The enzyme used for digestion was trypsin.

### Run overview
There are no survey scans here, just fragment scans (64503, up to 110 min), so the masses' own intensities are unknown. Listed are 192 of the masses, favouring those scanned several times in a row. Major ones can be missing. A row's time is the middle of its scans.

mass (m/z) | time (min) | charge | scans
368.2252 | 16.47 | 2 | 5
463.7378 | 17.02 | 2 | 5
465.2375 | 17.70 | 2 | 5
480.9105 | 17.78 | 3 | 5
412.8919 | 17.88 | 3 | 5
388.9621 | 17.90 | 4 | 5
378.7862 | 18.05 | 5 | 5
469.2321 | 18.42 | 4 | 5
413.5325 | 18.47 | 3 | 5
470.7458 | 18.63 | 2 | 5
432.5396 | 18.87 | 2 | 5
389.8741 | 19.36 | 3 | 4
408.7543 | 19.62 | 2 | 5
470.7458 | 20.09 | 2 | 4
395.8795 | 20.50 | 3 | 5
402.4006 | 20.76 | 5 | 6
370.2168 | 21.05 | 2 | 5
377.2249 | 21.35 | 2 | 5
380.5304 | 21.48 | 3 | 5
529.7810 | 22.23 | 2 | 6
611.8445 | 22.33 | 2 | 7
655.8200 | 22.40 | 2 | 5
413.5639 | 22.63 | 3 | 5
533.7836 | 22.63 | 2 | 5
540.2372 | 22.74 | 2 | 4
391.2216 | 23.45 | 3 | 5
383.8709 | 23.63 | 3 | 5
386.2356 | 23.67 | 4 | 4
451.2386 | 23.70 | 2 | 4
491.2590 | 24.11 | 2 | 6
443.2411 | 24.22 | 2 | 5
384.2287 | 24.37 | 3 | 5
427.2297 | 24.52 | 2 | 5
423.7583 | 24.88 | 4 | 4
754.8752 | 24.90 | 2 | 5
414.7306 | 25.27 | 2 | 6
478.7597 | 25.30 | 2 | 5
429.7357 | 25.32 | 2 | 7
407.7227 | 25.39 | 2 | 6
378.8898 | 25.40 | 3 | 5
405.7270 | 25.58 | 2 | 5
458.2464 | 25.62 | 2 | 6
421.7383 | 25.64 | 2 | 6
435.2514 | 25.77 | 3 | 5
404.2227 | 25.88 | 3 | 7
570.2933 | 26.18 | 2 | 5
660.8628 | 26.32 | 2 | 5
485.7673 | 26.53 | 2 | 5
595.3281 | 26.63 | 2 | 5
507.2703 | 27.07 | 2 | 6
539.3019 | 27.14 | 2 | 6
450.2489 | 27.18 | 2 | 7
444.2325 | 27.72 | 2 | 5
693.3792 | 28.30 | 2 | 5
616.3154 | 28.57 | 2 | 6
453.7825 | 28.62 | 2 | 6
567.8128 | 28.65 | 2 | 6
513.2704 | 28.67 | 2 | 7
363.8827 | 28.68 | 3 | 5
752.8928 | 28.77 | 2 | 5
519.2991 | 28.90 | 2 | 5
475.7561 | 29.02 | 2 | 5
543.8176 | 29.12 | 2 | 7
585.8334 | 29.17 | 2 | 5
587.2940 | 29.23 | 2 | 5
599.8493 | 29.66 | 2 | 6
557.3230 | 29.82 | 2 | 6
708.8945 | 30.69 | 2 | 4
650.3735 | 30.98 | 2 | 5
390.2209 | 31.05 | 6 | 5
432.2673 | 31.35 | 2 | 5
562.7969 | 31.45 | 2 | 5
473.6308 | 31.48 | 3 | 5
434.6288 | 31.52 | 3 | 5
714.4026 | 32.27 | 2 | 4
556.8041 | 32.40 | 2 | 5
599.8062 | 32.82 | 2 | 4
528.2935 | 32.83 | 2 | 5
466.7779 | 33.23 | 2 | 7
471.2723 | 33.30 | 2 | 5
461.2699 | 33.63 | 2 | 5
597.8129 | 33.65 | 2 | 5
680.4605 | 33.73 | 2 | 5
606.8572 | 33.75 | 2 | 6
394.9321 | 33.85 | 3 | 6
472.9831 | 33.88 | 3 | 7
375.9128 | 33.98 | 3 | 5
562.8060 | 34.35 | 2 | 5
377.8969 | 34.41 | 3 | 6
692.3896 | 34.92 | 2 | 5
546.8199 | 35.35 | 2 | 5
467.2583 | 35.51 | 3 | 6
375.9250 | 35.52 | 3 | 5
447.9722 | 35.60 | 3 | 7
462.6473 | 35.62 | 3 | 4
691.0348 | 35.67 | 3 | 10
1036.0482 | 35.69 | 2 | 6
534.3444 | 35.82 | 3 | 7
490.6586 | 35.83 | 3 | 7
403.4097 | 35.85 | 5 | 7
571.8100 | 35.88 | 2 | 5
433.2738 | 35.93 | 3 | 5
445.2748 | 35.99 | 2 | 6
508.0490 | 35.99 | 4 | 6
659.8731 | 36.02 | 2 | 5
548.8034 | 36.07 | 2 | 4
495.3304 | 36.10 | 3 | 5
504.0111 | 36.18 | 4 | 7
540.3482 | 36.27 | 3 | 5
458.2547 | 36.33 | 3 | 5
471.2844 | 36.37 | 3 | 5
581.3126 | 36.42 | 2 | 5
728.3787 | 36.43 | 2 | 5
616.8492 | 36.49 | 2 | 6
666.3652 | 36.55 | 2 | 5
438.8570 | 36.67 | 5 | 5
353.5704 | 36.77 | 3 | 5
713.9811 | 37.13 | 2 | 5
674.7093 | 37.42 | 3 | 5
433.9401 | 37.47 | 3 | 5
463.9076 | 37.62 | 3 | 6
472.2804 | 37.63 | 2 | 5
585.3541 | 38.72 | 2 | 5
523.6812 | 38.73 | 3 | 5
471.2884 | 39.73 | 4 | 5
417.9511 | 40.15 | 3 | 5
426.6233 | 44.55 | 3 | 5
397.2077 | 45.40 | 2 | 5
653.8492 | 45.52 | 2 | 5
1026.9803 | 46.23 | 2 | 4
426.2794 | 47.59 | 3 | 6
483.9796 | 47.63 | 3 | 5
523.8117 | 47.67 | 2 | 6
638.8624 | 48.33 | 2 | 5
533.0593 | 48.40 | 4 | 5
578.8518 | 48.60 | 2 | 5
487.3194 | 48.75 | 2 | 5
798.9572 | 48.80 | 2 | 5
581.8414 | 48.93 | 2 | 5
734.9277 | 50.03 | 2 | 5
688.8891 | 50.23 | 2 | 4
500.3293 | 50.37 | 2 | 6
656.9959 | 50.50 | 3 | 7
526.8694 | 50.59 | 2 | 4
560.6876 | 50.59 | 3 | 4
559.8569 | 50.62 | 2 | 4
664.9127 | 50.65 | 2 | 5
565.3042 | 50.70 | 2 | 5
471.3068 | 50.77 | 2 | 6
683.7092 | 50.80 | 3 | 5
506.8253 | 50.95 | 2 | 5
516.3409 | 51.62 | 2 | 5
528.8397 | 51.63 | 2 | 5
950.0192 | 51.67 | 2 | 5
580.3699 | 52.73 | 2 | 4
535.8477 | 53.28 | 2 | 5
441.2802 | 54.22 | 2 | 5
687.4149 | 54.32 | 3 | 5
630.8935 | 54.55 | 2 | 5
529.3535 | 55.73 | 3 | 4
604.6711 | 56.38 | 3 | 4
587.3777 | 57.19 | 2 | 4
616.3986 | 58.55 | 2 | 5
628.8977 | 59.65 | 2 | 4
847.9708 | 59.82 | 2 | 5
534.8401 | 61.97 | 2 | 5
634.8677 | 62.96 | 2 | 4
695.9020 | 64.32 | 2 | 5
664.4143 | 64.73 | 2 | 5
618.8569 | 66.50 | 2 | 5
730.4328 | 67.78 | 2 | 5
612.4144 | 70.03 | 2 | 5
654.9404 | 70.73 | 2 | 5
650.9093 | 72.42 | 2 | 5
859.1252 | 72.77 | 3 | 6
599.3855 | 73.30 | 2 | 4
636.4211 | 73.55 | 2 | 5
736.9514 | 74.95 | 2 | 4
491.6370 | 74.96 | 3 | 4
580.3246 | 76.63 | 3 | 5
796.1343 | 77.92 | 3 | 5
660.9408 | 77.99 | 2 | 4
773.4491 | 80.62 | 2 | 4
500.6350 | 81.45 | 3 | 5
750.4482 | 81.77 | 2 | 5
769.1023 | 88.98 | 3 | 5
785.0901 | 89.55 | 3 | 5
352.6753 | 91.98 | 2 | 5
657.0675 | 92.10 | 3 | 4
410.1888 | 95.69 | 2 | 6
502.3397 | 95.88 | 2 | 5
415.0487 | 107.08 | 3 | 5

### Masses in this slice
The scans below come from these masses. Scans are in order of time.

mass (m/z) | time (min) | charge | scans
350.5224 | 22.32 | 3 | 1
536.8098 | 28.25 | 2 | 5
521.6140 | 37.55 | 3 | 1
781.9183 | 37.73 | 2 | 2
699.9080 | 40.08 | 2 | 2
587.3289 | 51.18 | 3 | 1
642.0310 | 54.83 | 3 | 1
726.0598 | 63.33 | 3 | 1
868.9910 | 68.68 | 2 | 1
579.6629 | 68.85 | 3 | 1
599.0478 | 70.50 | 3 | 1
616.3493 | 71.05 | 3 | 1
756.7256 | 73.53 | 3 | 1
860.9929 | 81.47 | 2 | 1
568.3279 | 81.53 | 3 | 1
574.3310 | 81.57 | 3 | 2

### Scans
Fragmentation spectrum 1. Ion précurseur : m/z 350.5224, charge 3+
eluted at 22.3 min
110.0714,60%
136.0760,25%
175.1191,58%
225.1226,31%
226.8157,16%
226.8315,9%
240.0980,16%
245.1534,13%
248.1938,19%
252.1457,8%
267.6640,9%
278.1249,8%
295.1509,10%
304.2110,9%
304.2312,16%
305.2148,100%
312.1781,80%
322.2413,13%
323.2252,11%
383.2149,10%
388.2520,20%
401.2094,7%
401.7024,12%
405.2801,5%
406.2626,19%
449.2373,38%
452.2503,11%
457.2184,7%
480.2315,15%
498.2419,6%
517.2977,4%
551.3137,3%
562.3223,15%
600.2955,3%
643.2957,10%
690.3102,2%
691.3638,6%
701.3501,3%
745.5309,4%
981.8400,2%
Hits: unknown

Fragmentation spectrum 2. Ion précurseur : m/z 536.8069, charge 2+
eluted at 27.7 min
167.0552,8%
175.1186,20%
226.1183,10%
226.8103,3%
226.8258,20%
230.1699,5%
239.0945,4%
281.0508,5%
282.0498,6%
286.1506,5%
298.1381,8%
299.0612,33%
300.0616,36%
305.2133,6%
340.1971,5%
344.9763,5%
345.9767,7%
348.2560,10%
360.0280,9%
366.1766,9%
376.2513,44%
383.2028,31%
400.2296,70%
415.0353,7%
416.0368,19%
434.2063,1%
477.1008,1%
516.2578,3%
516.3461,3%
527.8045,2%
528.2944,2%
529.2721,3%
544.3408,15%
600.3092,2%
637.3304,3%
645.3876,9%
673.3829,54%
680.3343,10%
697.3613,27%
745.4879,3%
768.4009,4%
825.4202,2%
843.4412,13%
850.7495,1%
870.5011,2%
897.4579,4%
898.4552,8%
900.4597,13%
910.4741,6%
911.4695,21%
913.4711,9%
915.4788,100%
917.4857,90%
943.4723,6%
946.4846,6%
Hits:
1. [+304.2071]-APAEPQR 0.99
Assigned peaks: 175.1186 = y(1), 400.2296 = y(3), 529.2721 = y(4), 600.3092 = y(5), 697.3613 = y(6), 376.2513 = b(1), 544.3408 = b(3), 673.3829 = b(4), 286.1506 = y(2)-NH3, 383.2028 = y(3)-NH3, 680.3343 = y(6)-NH3, 348.2560 = a(1), 516.3461 = a(3), 645.3876 = a(4), 527.8045 = parent-H2O++, 528.2944 = parent-NH3++, 298.1381 = internal PAE, 305.2133 = whole tag

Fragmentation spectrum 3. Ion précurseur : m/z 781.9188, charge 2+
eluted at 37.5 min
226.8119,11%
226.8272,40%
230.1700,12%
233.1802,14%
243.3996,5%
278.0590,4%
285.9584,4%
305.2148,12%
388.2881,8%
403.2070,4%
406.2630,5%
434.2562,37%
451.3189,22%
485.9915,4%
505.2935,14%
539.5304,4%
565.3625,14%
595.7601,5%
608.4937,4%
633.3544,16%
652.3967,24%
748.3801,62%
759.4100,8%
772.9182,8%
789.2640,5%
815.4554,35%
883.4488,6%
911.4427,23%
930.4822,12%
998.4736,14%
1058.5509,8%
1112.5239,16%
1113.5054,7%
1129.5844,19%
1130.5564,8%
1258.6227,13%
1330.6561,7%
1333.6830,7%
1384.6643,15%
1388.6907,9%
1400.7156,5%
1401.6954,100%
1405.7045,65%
Hits:
1. [+304.2071]-EAQDYSNK[+304.2071] 0.99
Assigned peaks: 451.3189 = y(1), 565.3625 = y(2), 652.3967 = y(3), 815.4554 = y(4), 930.4822 = y(5), 1058.5509 = y(6), 1129.5844 = y(7), 434.2562 = b(1), 505.2935 = b(2), 633.3544 = b(3), 748.3801 = b(4), 911.4427 = b(5), 998.4736 = b(6), 1112.5239 = b(7), 406.2630 = a(1), 883.4488 = a(5), 772.9182 = parent-H2O++, 305.2148 = whole tag

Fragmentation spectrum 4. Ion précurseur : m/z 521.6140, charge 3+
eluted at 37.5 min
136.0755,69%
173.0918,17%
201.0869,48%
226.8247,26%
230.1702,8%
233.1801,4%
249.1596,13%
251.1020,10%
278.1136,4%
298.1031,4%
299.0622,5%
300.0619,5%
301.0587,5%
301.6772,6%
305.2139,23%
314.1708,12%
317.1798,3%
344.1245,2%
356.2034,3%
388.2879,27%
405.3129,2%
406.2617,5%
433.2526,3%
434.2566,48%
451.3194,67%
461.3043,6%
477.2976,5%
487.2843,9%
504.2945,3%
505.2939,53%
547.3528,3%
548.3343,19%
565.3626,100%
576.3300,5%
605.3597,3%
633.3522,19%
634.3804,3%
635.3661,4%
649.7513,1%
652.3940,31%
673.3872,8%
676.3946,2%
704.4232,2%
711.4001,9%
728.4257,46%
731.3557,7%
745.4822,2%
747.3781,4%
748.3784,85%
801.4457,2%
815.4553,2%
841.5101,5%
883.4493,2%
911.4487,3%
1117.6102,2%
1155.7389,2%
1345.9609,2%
Same neutral mass as scan 3, at another charge and at about the same time. Shared peaks include scan 3's b(2), b(3), b(4), b(5), y(1), y(2), y(3) and y(4).
Hits:
1. [+304.2071]-EAQDYSNK[+304.2071] 0.99
Assigned peaks: 451.3194 = y(1), 565.3626 = y(2), 652.3940 = y(3), 815.4553 = y(4), 434.2566 = b(1), 505.2939 = b(2), 633.3522 = b(3), 748.3784 = b(4), 911.4487 = b(5), 547.3528 = y(2)-H2O, 548.3343 = y(2)-NH3, 634.3804 = y(3)-H2O, 635.3661 = y(3)-NH3, 487.2843 = b(2)-H2O, 731.3557 = b(4)-NH3, 406.2617 = a(1), 477.2976 = a(2), 605.3597 = a(3), 883.4493 = a(5), 251.1020 = internal YS, 136.0755 = Imm-Y, 305.2139 = whole tag

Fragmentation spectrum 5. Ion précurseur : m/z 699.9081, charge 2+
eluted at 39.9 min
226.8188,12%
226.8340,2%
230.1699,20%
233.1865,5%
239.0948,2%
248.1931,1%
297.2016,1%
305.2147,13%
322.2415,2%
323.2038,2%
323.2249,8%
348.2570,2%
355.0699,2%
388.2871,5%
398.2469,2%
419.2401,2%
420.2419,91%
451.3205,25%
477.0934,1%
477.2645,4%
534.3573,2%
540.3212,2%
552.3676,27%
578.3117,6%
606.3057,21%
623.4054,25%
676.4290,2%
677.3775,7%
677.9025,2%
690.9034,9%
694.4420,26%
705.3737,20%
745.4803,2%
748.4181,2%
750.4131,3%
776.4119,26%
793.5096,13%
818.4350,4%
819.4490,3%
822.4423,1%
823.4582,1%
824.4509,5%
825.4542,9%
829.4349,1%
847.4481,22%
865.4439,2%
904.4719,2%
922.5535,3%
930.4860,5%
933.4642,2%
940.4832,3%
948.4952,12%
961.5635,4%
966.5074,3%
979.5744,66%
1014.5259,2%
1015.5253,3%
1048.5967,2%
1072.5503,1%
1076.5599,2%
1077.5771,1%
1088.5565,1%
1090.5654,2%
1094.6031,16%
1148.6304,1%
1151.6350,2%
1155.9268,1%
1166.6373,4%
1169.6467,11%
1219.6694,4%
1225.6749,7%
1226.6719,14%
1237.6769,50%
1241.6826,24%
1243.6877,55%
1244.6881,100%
Hits:
1. [+304.2071]-N[+0.9840]GEVAATK[+304.2071] 0.99
Assigned peaks: 451.3205 = y(1), 552.3676 = y(2), 623.4054 = y(3), 694.4420 = y(4), 793.5096 = y(5), 922.5535 = y(6), 979.5744 = y(7), 420.2419 = b(1), 477.2645 = b(2), 606.3057 = b(3), 705.3737 = b(4), 776.4119 = b(5), 847.4481 = b(6), 948.4952 = b(7), 534.3573 = y(2)-H2O, 676.4290 = y(4)-H2O, 961.5635 = y(7)-H2O, 829.4349 = b(6)-H2O, 930.4860 = b(7)-H2O, 578.3117 = a(3), 677.3775 = a(4), 748.4181 = a(5), 819.4490 = a(6), 690.9034 = parent-H2O++, 305.2147 = whole tag

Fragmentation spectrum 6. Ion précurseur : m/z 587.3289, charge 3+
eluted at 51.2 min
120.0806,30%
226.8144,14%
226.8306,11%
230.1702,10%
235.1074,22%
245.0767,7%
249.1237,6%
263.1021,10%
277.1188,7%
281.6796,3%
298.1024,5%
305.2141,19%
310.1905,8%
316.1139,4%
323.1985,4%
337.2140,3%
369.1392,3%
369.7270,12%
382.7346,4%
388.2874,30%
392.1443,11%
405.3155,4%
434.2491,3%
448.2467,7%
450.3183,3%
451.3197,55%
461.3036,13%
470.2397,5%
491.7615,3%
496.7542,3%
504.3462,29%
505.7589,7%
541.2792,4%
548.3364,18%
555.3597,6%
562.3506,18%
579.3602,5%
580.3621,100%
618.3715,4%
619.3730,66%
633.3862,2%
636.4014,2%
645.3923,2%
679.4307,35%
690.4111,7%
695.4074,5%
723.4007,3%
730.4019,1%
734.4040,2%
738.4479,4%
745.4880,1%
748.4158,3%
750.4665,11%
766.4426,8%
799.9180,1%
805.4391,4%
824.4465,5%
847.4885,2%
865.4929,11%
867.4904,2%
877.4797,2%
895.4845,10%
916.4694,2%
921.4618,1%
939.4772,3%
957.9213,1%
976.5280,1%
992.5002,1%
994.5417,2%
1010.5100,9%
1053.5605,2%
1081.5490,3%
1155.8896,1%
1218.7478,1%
Hits:
1. AK[+304.2071]DFEDAVEK[+304.2071] 0.99
Assigned peaks: 451.3197 = y(1), 580.3621 = y(2), 679.4307 = y(3), 750.4665 = y(4), 865.4929 = y(5), 994.5417 = y(6), 504.3462 = b(2), 619.3730 = b(3), 310.1905 = b(3)++, 766.4426 = b(4), 895.4845 = b(5), 448.2467 = b(5)++, 1010.5100 = b(6), 505.7589 = b(6)++, 1081.5490 = b(7), 541.2792 = b(7)++, 562.3506 = y(2)-H2O, 281.6796 = y(2)-H2O++, 847.4885 = y(5)-H2O, 976.5280 = y(6)-H2O, 877.4797 = b(5)-H2O, 992.5002 = b(6)-H2O, 496.7542 = b(6)-H2O++, 738.4479 = a(4), 867.4904 = a(5), 235.1074 = internal DF-CO, 245.0767 = internal ED, 249.1237 = internal FE-CO, 263.1021 = internal DF, 277.1188 = internal FE, 298.1024 = internal EDA-H2O, 316.1139 = internal EDA, 392.1443 = internal DFE, 548.3364 = internal K[+304.2071]D, 695.4074 = internal K[+304.2071]DF, 824.4465 = internal K[+304.2071]DFE, 120.0806 = Imm-F, 305.2141 = whole tag

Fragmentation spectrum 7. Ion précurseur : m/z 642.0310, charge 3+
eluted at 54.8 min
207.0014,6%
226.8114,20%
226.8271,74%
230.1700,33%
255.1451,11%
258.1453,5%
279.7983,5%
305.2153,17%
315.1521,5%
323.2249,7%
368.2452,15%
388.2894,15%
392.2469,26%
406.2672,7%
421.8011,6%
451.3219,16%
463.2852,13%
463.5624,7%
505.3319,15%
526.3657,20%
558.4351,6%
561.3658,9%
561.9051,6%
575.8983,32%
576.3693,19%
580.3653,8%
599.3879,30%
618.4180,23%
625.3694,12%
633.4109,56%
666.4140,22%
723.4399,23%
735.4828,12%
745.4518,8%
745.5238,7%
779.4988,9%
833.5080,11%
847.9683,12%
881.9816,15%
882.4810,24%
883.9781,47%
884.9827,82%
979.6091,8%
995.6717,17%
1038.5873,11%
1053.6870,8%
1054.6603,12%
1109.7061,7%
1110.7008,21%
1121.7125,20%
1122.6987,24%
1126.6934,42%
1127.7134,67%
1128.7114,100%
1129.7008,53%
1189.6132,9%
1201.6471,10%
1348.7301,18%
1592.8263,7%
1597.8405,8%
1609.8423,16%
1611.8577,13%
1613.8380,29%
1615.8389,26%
Hits:
1. [+304.2071]-SAIFYTSDK[+304.2071]QR 0.90
Assigned peaks: 735.4828 = y(3), 368.2452 = y(3)++, 1038.5873 = y(6), 1201.6471 = y(7), 1348.7301 = y(8), 392.2469 = b(1), 463.2852 = b(2), 576.3693 = b(3), 723.4399 = b(4), 1189.6132 = b(8), 305.2153 = whole tag

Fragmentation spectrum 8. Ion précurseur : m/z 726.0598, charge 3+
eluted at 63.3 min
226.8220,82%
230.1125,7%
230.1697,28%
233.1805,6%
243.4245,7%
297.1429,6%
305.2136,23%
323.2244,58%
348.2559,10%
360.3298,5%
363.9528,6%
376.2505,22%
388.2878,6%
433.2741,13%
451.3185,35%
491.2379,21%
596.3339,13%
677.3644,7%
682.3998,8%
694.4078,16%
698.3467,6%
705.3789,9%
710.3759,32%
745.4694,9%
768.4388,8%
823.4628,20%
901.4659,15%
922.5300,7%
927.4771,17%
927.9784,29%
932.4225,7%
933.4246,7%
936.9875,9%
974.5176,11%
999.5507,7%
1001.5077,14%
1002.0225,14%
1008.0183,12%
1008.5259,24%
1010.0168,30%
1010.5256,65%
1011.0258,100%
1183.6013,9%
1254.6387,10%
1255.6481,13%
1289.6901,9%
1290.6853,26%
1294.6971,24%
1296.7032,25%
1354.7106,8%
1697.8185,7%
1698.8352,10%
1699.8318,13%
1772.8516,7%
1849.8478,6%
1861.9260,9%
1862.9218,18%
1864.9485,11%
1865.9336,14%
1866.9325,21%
Hits: no reliable match

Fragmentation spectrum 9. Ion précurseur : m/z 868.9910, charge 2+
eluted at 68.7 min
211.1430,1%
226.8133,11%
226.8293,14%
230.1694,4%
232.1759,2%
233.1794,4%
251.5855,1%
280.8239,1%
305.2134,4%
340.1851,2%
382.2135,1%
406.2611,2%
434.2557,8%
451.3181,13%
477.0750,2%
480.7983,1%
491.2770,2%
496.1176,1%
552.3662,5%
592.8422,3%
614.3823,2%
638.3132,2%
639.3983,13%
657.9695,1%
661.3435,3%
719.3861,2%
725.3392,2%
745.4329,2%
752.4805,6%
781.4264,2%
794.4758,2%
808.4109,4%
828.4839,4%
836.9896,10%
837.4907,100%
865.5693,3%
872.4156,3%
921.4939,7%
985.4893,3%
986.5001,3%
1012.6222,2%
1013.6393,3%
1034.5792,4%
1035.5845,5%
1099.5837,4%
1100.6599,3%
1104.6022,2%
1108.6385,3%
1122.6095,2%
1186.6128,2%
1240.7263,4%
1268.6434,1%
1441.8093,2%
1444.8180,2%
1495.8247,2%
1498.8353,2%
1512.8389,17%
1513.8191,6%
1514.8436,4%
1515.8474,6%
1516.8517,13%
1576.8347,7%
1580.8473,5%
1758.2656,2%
Hits:
1. [+304.2071]-EGM[+15.9949]SFLLSTK[+304.2071] 0.99
Assigned peaks: 451.3181 = y(1), 552.3662 = y(2), 639.3983 = y(3), 752.4805 = y(4), 865.5693 = y(5), 1012.6222 = y(6), 434.2557 = b(1), 491.2770 = b(2), 638.3132 = b(3), 725.3392 = b(4), 872.4156 = b(5), 985.4893 = b(6), 661.3435 = b(4)-CH4SO, 808.4109 = b(5)-CH4SO, 921.4939 = b(6)-CH4SO, 1034.5792 = b(7)-CH4SO, 1268.6434 = b(9)-H2O, 406.2611 = a(1), 836.9896 = parent-CH4SO++, 305.2134 = whole tag

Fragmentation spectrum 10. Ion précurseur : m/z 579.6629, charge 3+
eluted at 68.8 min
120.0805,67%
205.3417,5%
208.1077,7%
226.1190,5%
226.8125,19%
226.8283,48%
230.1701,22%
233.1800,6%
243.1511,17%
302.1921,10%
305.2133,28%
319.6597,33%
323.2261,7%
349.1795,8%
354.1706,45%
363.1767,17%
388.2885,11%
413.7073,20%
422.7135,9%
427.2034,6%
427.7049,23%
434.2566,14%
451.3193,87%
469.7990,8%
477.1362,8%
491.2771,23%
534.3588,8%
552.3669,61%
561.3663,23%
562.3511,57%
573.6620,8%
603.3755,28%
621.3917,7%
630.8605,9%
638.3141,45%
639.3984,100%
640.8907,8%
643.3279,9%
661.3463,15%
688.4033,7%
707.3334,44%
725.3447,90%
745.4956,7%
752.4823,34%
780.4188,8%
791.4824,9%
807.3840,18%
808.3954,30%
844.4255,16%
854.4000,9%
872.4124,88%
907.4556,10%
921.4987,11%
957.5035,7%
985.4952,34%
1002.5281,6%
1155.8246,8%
The same neutral mass as scan 9, in a different charge state and at about the same time. The peaks in common include scan 9's b(3), b(4), b(5), b(6), y(1), y(2), y(3) and y(4).
Hits:
1. [+304.2071]-EGM[+15.9949]SFLLSTK[+304.2071] 0.99
Assigned peaks: 451.3193 = y(1), 552.3669 = y(2), 639.3984 = y(3), 752.4823 = y(4), 434.2566 = b(1), 491.2771 = b(2), 638.3141 = b(3), 725.3447 = b(4), 872.4124 = b(5), 985.4952 = b(6), 534.3588 = y(2)-H2O, 621.3917 = y(3)-H2O, 661.3463 = b(4)-CH4SO, 707.3334 = b(4)-H2O, 854.4000 = b(5)-H2O, 921.4987 = b(6)-CH4SO, 957.5035 = a(6), 573.6620 = parent-H2O+++, 120.0805 = Imm-F, 305.2133 = whole tag

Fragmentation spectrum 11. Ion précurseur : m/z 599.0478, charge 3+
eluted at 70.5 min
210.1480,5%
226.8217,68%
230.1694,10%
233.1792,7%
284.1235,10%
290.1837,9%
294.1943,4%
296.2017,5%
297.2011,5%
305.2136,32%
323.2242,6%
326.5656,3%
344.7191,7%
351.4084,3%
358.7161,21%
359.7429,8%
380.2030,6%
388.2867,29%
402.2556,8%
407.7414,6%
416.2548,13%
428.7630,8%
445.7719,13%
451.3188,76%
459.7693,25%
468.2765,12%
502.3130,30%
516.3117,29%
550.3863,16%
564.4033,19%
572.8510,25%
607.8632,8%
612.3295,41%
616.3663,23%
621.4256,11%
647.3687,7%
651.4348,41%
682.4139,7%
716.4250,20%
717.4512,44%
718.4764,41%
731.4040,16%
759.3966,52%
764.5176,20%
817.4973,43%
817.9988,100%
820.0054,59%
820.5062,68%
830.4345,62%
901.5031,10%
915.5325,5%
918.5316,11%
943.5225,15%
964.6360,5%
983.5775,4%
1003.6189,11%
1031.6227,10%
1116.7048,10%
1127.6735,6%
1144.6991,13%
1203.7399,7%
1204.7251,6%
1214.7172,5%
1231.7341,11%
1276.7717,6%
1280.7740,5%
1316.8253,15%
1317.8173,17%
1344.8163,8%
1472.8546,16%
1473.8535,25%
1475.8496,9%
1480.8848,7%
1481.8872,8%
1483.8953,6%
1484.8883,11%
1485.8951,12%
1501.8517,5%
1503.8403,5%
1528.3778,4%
Hits:
1. [+304.2071]-RIQESILSLK[+304.2071] 0.99
Assigned peaks: 451.3188 = y(1), 564.4033 = y(2), 651.4348 = y(3), 764.5176 = y(4), 964.6360 = y(6), 416.2548 = b(4)++, 918.5316 = b(5), 459.7693 = b(5)++, 1031.6227 = b(6), 516.3117 = b(6)++, 1144.6991 = b(7), 572.8510 = b(7)++, 1231.7341 = b(8), 616.3663 = b(8)++, 1344.8163 = b(9), 407.7414 = b(4)-NH3++, 901.5031 = b(5)-NH3, 1127.6735 = b(7)-NH3, 1003.6189 = a(6), 1116.7048 = a(7), 1203.7399 = a(8), 1316.8253 = a(9), 305.2136 = whole tag, 1317.8173 = a(9) 13C

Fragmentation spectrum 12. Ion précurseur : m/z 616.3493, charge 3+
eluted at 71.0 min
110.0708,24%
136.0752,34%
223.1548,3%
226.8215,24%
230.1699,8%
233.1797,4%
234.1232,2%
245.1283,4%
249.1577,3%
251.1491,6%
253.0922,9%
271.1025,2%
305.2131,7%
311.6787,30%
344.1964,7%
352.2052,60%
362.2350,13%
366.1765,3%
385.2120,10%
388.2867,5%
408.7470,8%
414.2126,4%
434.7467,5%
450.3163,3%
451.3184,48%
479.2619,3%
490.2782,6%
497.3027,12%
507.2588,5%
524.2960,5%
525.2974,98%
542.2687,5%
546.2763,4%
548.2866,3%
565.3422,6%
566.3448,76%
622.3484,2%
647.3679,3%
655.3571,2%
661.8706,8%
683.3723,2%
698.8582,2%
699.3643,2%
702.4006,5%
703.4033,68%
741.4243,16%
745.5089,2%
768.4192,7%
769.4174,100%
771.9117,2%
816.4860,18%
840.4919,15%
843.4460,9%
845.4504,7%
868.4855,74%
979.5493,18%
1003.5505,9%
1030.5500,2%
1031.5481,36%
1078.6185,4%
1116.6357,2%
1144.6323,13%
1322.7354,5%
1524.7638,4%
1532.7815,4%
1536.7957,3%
Hits:
1. [+304.2071]-GYPFVYLHDK[+304.2071] 0.99
Assigned peaks: 451.3184 = y(1), 566.3448 = y(2), 703.4033 = y(3), 352.2052 = y(3)++, 816.4860 = y(4), 408.7470 = y(4)++, 979.5493 = y(5), 490.2782 = y(5)++, 1078.6185 = y(6), 1322.7354 = y(8), 661.8706 = y(8)++, 362.2350 = b(1), 525.2974 = b(2), 622.3484 = b(3), 769.4174 = b(4), 868.4855 = b(5), 1031.5481 = b(6), 1144.6323 = b(7), 698.8582 = b(9)++, 497.3027 = a(2), 741.4243 = a(4), 840.4919 = a(5), 1003.5505 = a(6), 1116.6357 = a(7), 223.1548 = internal LH-CO, 245.1283 = internal PF, 251.1491 = internal LH, 253.0922 = internal HD, 344.1964 = internal PFV, 366.1765 = internal LHD, 414.2126 = internal YLH, 507.2588 = internal YPFV, 110.0708 = Imm-H, 136.0752 = Imm-Y, 305.2131 = whole tag, 699.3643 = b(9)++ 13C

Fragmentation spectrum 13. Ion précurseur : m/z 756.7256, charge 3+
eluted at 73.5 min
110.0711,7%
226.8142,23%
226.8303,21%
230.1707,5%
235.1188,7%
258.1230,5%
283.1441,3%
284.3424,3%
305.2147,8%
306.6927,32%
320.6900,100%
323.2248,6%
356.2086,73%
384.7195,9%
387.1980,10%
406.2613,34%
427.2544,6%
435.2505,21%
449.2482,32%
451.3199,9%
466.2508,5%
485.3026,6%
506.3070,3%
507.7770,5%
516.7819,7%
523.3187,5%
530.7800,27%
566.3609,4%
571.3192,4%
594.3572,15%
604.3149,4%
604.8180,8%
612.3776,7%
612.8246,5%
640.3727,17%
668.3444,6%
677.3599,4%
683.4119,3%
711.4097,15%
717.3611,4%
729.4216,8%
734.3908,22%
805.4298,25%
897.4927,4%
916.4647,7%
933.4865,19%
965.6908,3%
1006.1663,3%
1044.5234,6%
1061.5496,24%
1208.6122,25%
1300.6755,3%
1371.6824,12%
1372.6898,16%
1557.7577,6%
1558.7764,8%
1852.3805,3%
Hits:
1. [+304.2071]-TPHAWYFQQAGNGIFAR 0.99
Assigned peaks: 506.3070 = y(4), 734.3908 = y(7), 805.4298 = y(8), 933.4865 = y(9), 1061.5496 = y(10), 1208.6122 = y(11), 604.8180 = y(11)++, 1371.6824 = y(12), 1557.7577 = y(13), 406.2613 = b(1), 640.3727 = b(3), 320.6900 = b(3)++, 711.4097 = b(4), 356.2086 = b(4)++, 897.4927 = b(5), 449.2482 = b(5)++, 530.7800 = b(6)++, 604.3149 = b(7)++, 668.3444 = b(8)++, 717.3611 = y(7)-NH3, 916.4647 = y(9)-NH3, 1044.5234 = y(10)-NH3, 485.3026 = b(2)-H2O, 612.3776 = a(3), 683.4119 = a(4), 235.1188 = internal PH, 258.1230 = internal AW, 110.0711 = Imm-H, 305.2147 = whole tag, 1372.6898 = y(12) 13C

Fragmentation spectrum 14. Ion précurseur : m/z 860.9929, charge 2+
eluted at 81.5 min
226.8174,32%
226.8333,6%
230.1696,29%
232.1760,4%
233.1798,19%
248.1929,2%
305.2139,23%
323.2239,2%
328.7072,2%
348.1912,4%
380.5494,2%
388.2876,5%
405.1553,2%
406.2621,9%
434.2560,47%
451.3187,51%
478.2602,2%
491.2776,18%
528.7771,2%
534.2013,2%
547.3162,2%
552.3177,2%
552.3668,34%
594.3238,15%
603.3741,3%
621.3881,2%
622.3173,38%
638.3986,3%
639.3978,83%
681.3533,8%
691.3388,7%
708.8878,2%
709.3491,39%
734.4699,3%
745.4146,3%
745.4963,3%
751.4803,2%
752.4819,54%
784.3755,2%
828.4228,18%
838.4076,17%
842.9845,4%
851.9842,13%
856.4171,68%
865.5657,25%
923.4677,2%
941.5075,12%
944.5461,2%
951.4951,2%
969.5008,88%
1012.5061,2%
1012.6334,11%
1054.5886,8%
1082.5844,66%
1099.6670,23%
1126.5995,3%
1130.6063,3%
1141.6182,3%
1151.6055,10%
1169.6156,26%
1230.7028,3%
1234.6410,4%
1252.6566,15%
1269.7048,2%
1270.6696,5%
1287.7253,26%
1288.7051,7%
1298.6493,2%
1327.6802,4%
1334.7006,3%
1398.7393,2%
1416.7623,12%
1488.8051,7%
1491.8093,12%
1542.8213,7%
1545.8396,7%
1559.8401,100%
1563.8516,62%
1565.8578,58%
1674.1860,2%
Compared with scan 10, this peptide measures about 16.00 Da lighter. Shared peaks include scan 10's b(1), b(2), y(1), y(2), y(3) and y(4). Moved by the same mass: scan 10's b(3) to 622.3173, b(4) to 709.3491, b(5) to 856.4171, b(6) to 969.5008.
Hits:
1. [+304.2071]-EGMSFLLSTK[+304.2071] 0.99
Assigned peaks: 451.3187 = y(1), 552.3668 = y(2), 639.3978 = y(3), 752.4819 = y(4), 865.5657 = y(5), 1012.6334 = y(6), 1099.6670 = y(7), 1230.7028 = y(8), 1287.7253 = y(9), 434.2560 = b(1), 491.2776 = b(2), 622.3173 = b(3), 709.3491 = b(4), 856.4171 = b(5), 969.5008 = b(6), 1082.5844 = b(7), 1169.6156 = b(8), 1270.6696 = b(9), 621.3881 = y(3)-H2O, 734.4699 = y(4)-H2O, 1269.7048 = y(9)-H2O, 691.3388 = b(4)-H2O, 838.4076 = b(5)-H2O, 951.4951 = b(6)-H2O, 1151.6055 = b(8)-H2O, 1252.6566 = b(9)-H2O, 406.2621 = a(1), 594.3238 = a(3), 681.3533 = a(4), 828.4228 = a(5), 941.5075 = a(6), 1054.5886 = a(7), 1141.6182 = a(8), 851.9842 = parent-H2O++, 348.1912 = internal SFL, 305.2139 = whole tag

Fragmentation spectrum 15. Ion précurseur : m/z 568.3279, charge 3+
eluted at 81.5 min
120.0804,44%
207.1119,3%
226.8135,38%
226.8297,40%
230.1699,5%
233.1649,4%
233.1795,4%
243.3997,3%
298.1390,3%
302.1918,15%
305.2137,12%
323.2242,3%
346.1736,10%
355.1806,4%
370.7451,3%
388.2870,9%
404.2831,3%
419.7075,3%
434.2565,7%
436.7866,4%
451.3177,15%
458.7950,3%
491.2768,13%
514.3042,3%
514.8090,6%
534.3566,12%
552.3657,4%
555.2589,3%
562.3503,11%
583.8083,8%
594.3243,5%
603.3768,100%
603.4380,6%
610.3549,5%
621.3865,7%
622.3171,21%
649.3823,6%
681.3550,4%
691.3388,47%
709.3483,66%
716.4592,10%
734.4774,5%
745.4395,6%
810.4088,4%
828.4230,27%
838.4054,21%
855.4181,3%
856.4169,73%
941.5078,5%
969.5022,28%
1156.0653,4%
Against scan 14, the neutral mass is about 18.01 Da lighter. The peaks in common include scan 14's b(1), b(2), b(3), b(4), b(5), b(6) and y(1). Shifted by that mass: scan 14's y(2) to 534.3566, y(3) to 621.3865, y(4) to 734.4774.
Hits:
1. [+304.2071]-EGMSFLLST[-18.0106]K[+304.2071] 0.50
2. [+304.2071]-EGMSFLLS[-18.0106]TK[+304.2071] 0.40
The site of the modification is ambiguous.
Assigned peaks (best match): 451.3177 = y(1), 534.3566 = y(2), 621.3865 = y(3), 734.4774 = y(4), 434.2565 = b(1), 491.2768 = b(2), 622.3171 = b(3), 709.3483 = b(4), 856.4169 = b(5), 969.5022 = b(6), 603.3768 = y(3)-H2O, 302.1918 = y(3)-H2O++, 716.4592 = y(4)-H2O, 691.3388 = b(4)-H2O, 838.4054 = b(5)-H2O, 594.3243 = a(3), 681.3550 = a(4), 828.4230 = a(5), 941.5078 = a(6), 120.0804 = Imm-F, 305.2137 = whole tag

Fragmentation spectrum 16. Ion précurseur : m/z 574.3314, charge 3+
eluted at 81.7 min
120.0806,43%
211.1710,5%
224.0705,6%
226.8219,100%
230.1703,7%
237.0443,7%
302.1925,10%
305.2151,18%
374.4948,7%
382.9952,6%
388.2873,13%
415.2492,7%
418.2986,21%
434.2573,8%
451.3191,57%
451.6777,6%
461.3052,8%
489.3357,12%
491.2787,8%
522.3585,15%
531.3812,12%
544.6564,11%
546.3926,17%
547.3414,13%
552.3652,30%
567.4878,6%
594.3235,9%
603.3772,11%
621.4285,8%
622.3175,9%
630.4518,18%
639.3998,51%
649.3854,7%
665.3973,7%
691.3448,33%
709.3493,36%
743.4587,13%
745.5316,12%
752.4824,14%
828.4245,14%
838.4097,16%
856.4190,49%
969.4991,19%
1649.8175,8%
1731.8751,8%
Same neutral mass as scan 14, at another charge and at about the same time. Recurring here: that scan's b(3), b(4), b(5), b(6), y(1), y(2), y(3) and y(4).
Hits:
1. [+304.2071]-EGMSFLLSTK[+304.2071] 0.99
Assigned peaks: 451.3191 = y(1), 552.3652 = y(2), 639.3998 = y(3), 752.4824 = y(4), 434.2573 = b(1), 491.2787 = b(2), 622.3175 = b(3), 709.3493 = b(4), 856.4190 = b(5), 969.4991 = b(6), 691.3448 = b(4)-H2O, 838.4097 = b(5)-H2O, 594.3235 = a(3), 828.4245 = a(5), 120.0806 = Imm-F, 305.2151 = whole tag

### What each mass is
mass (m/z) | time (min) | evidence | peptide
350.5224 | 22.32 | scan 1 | unlabelled
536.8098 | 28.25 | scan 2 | [+304.2071]-APAEPQR
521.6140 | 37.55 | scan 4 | [+304.2071]-EAQDYSNK[+304.2071]
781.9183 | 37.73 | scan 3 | [+304.2071]-EAQDYSNK[+304.2071]
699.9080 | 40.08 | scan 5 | [+304.2071]-N[+0.9840]GEVAATK[+304.2071]
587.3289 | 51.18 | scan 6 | AK[+304.2071]DFEDAVEK[+304.2071]
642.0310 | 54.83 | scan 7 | [+304.2071]-SAIFYTSDK[+304.2071]QR
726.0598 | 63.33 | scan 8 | unlabelled
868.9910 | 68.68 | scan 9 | [+304.2071]-EGM[+15.9949]SFLLSTK[+304.2071]
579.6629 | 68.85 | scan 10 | [+304.2071]-EGM[+15.9949]SFLLSTK[+304.2071]
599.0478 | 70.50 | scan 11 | [+304.2071]-RIQESILSLK[+304.2071]
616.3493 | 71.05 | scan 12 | [+304.2071]-GYPFVYLHDK[+304.2071]
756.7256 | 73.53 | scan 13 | [+304.2071]-TPHAWYFQQAGNGIFAR
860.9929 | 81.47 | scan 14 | [+304.2071]-EGMSFLLSTK[+304.2071]
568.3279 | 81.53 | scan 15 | [+304.2071]-EGMSFLLST[-18.0106]K[+304.2071] (site uncertain)
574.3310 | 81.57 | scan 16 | [+304.2071]-EGMSFLLSTK[+304.2071]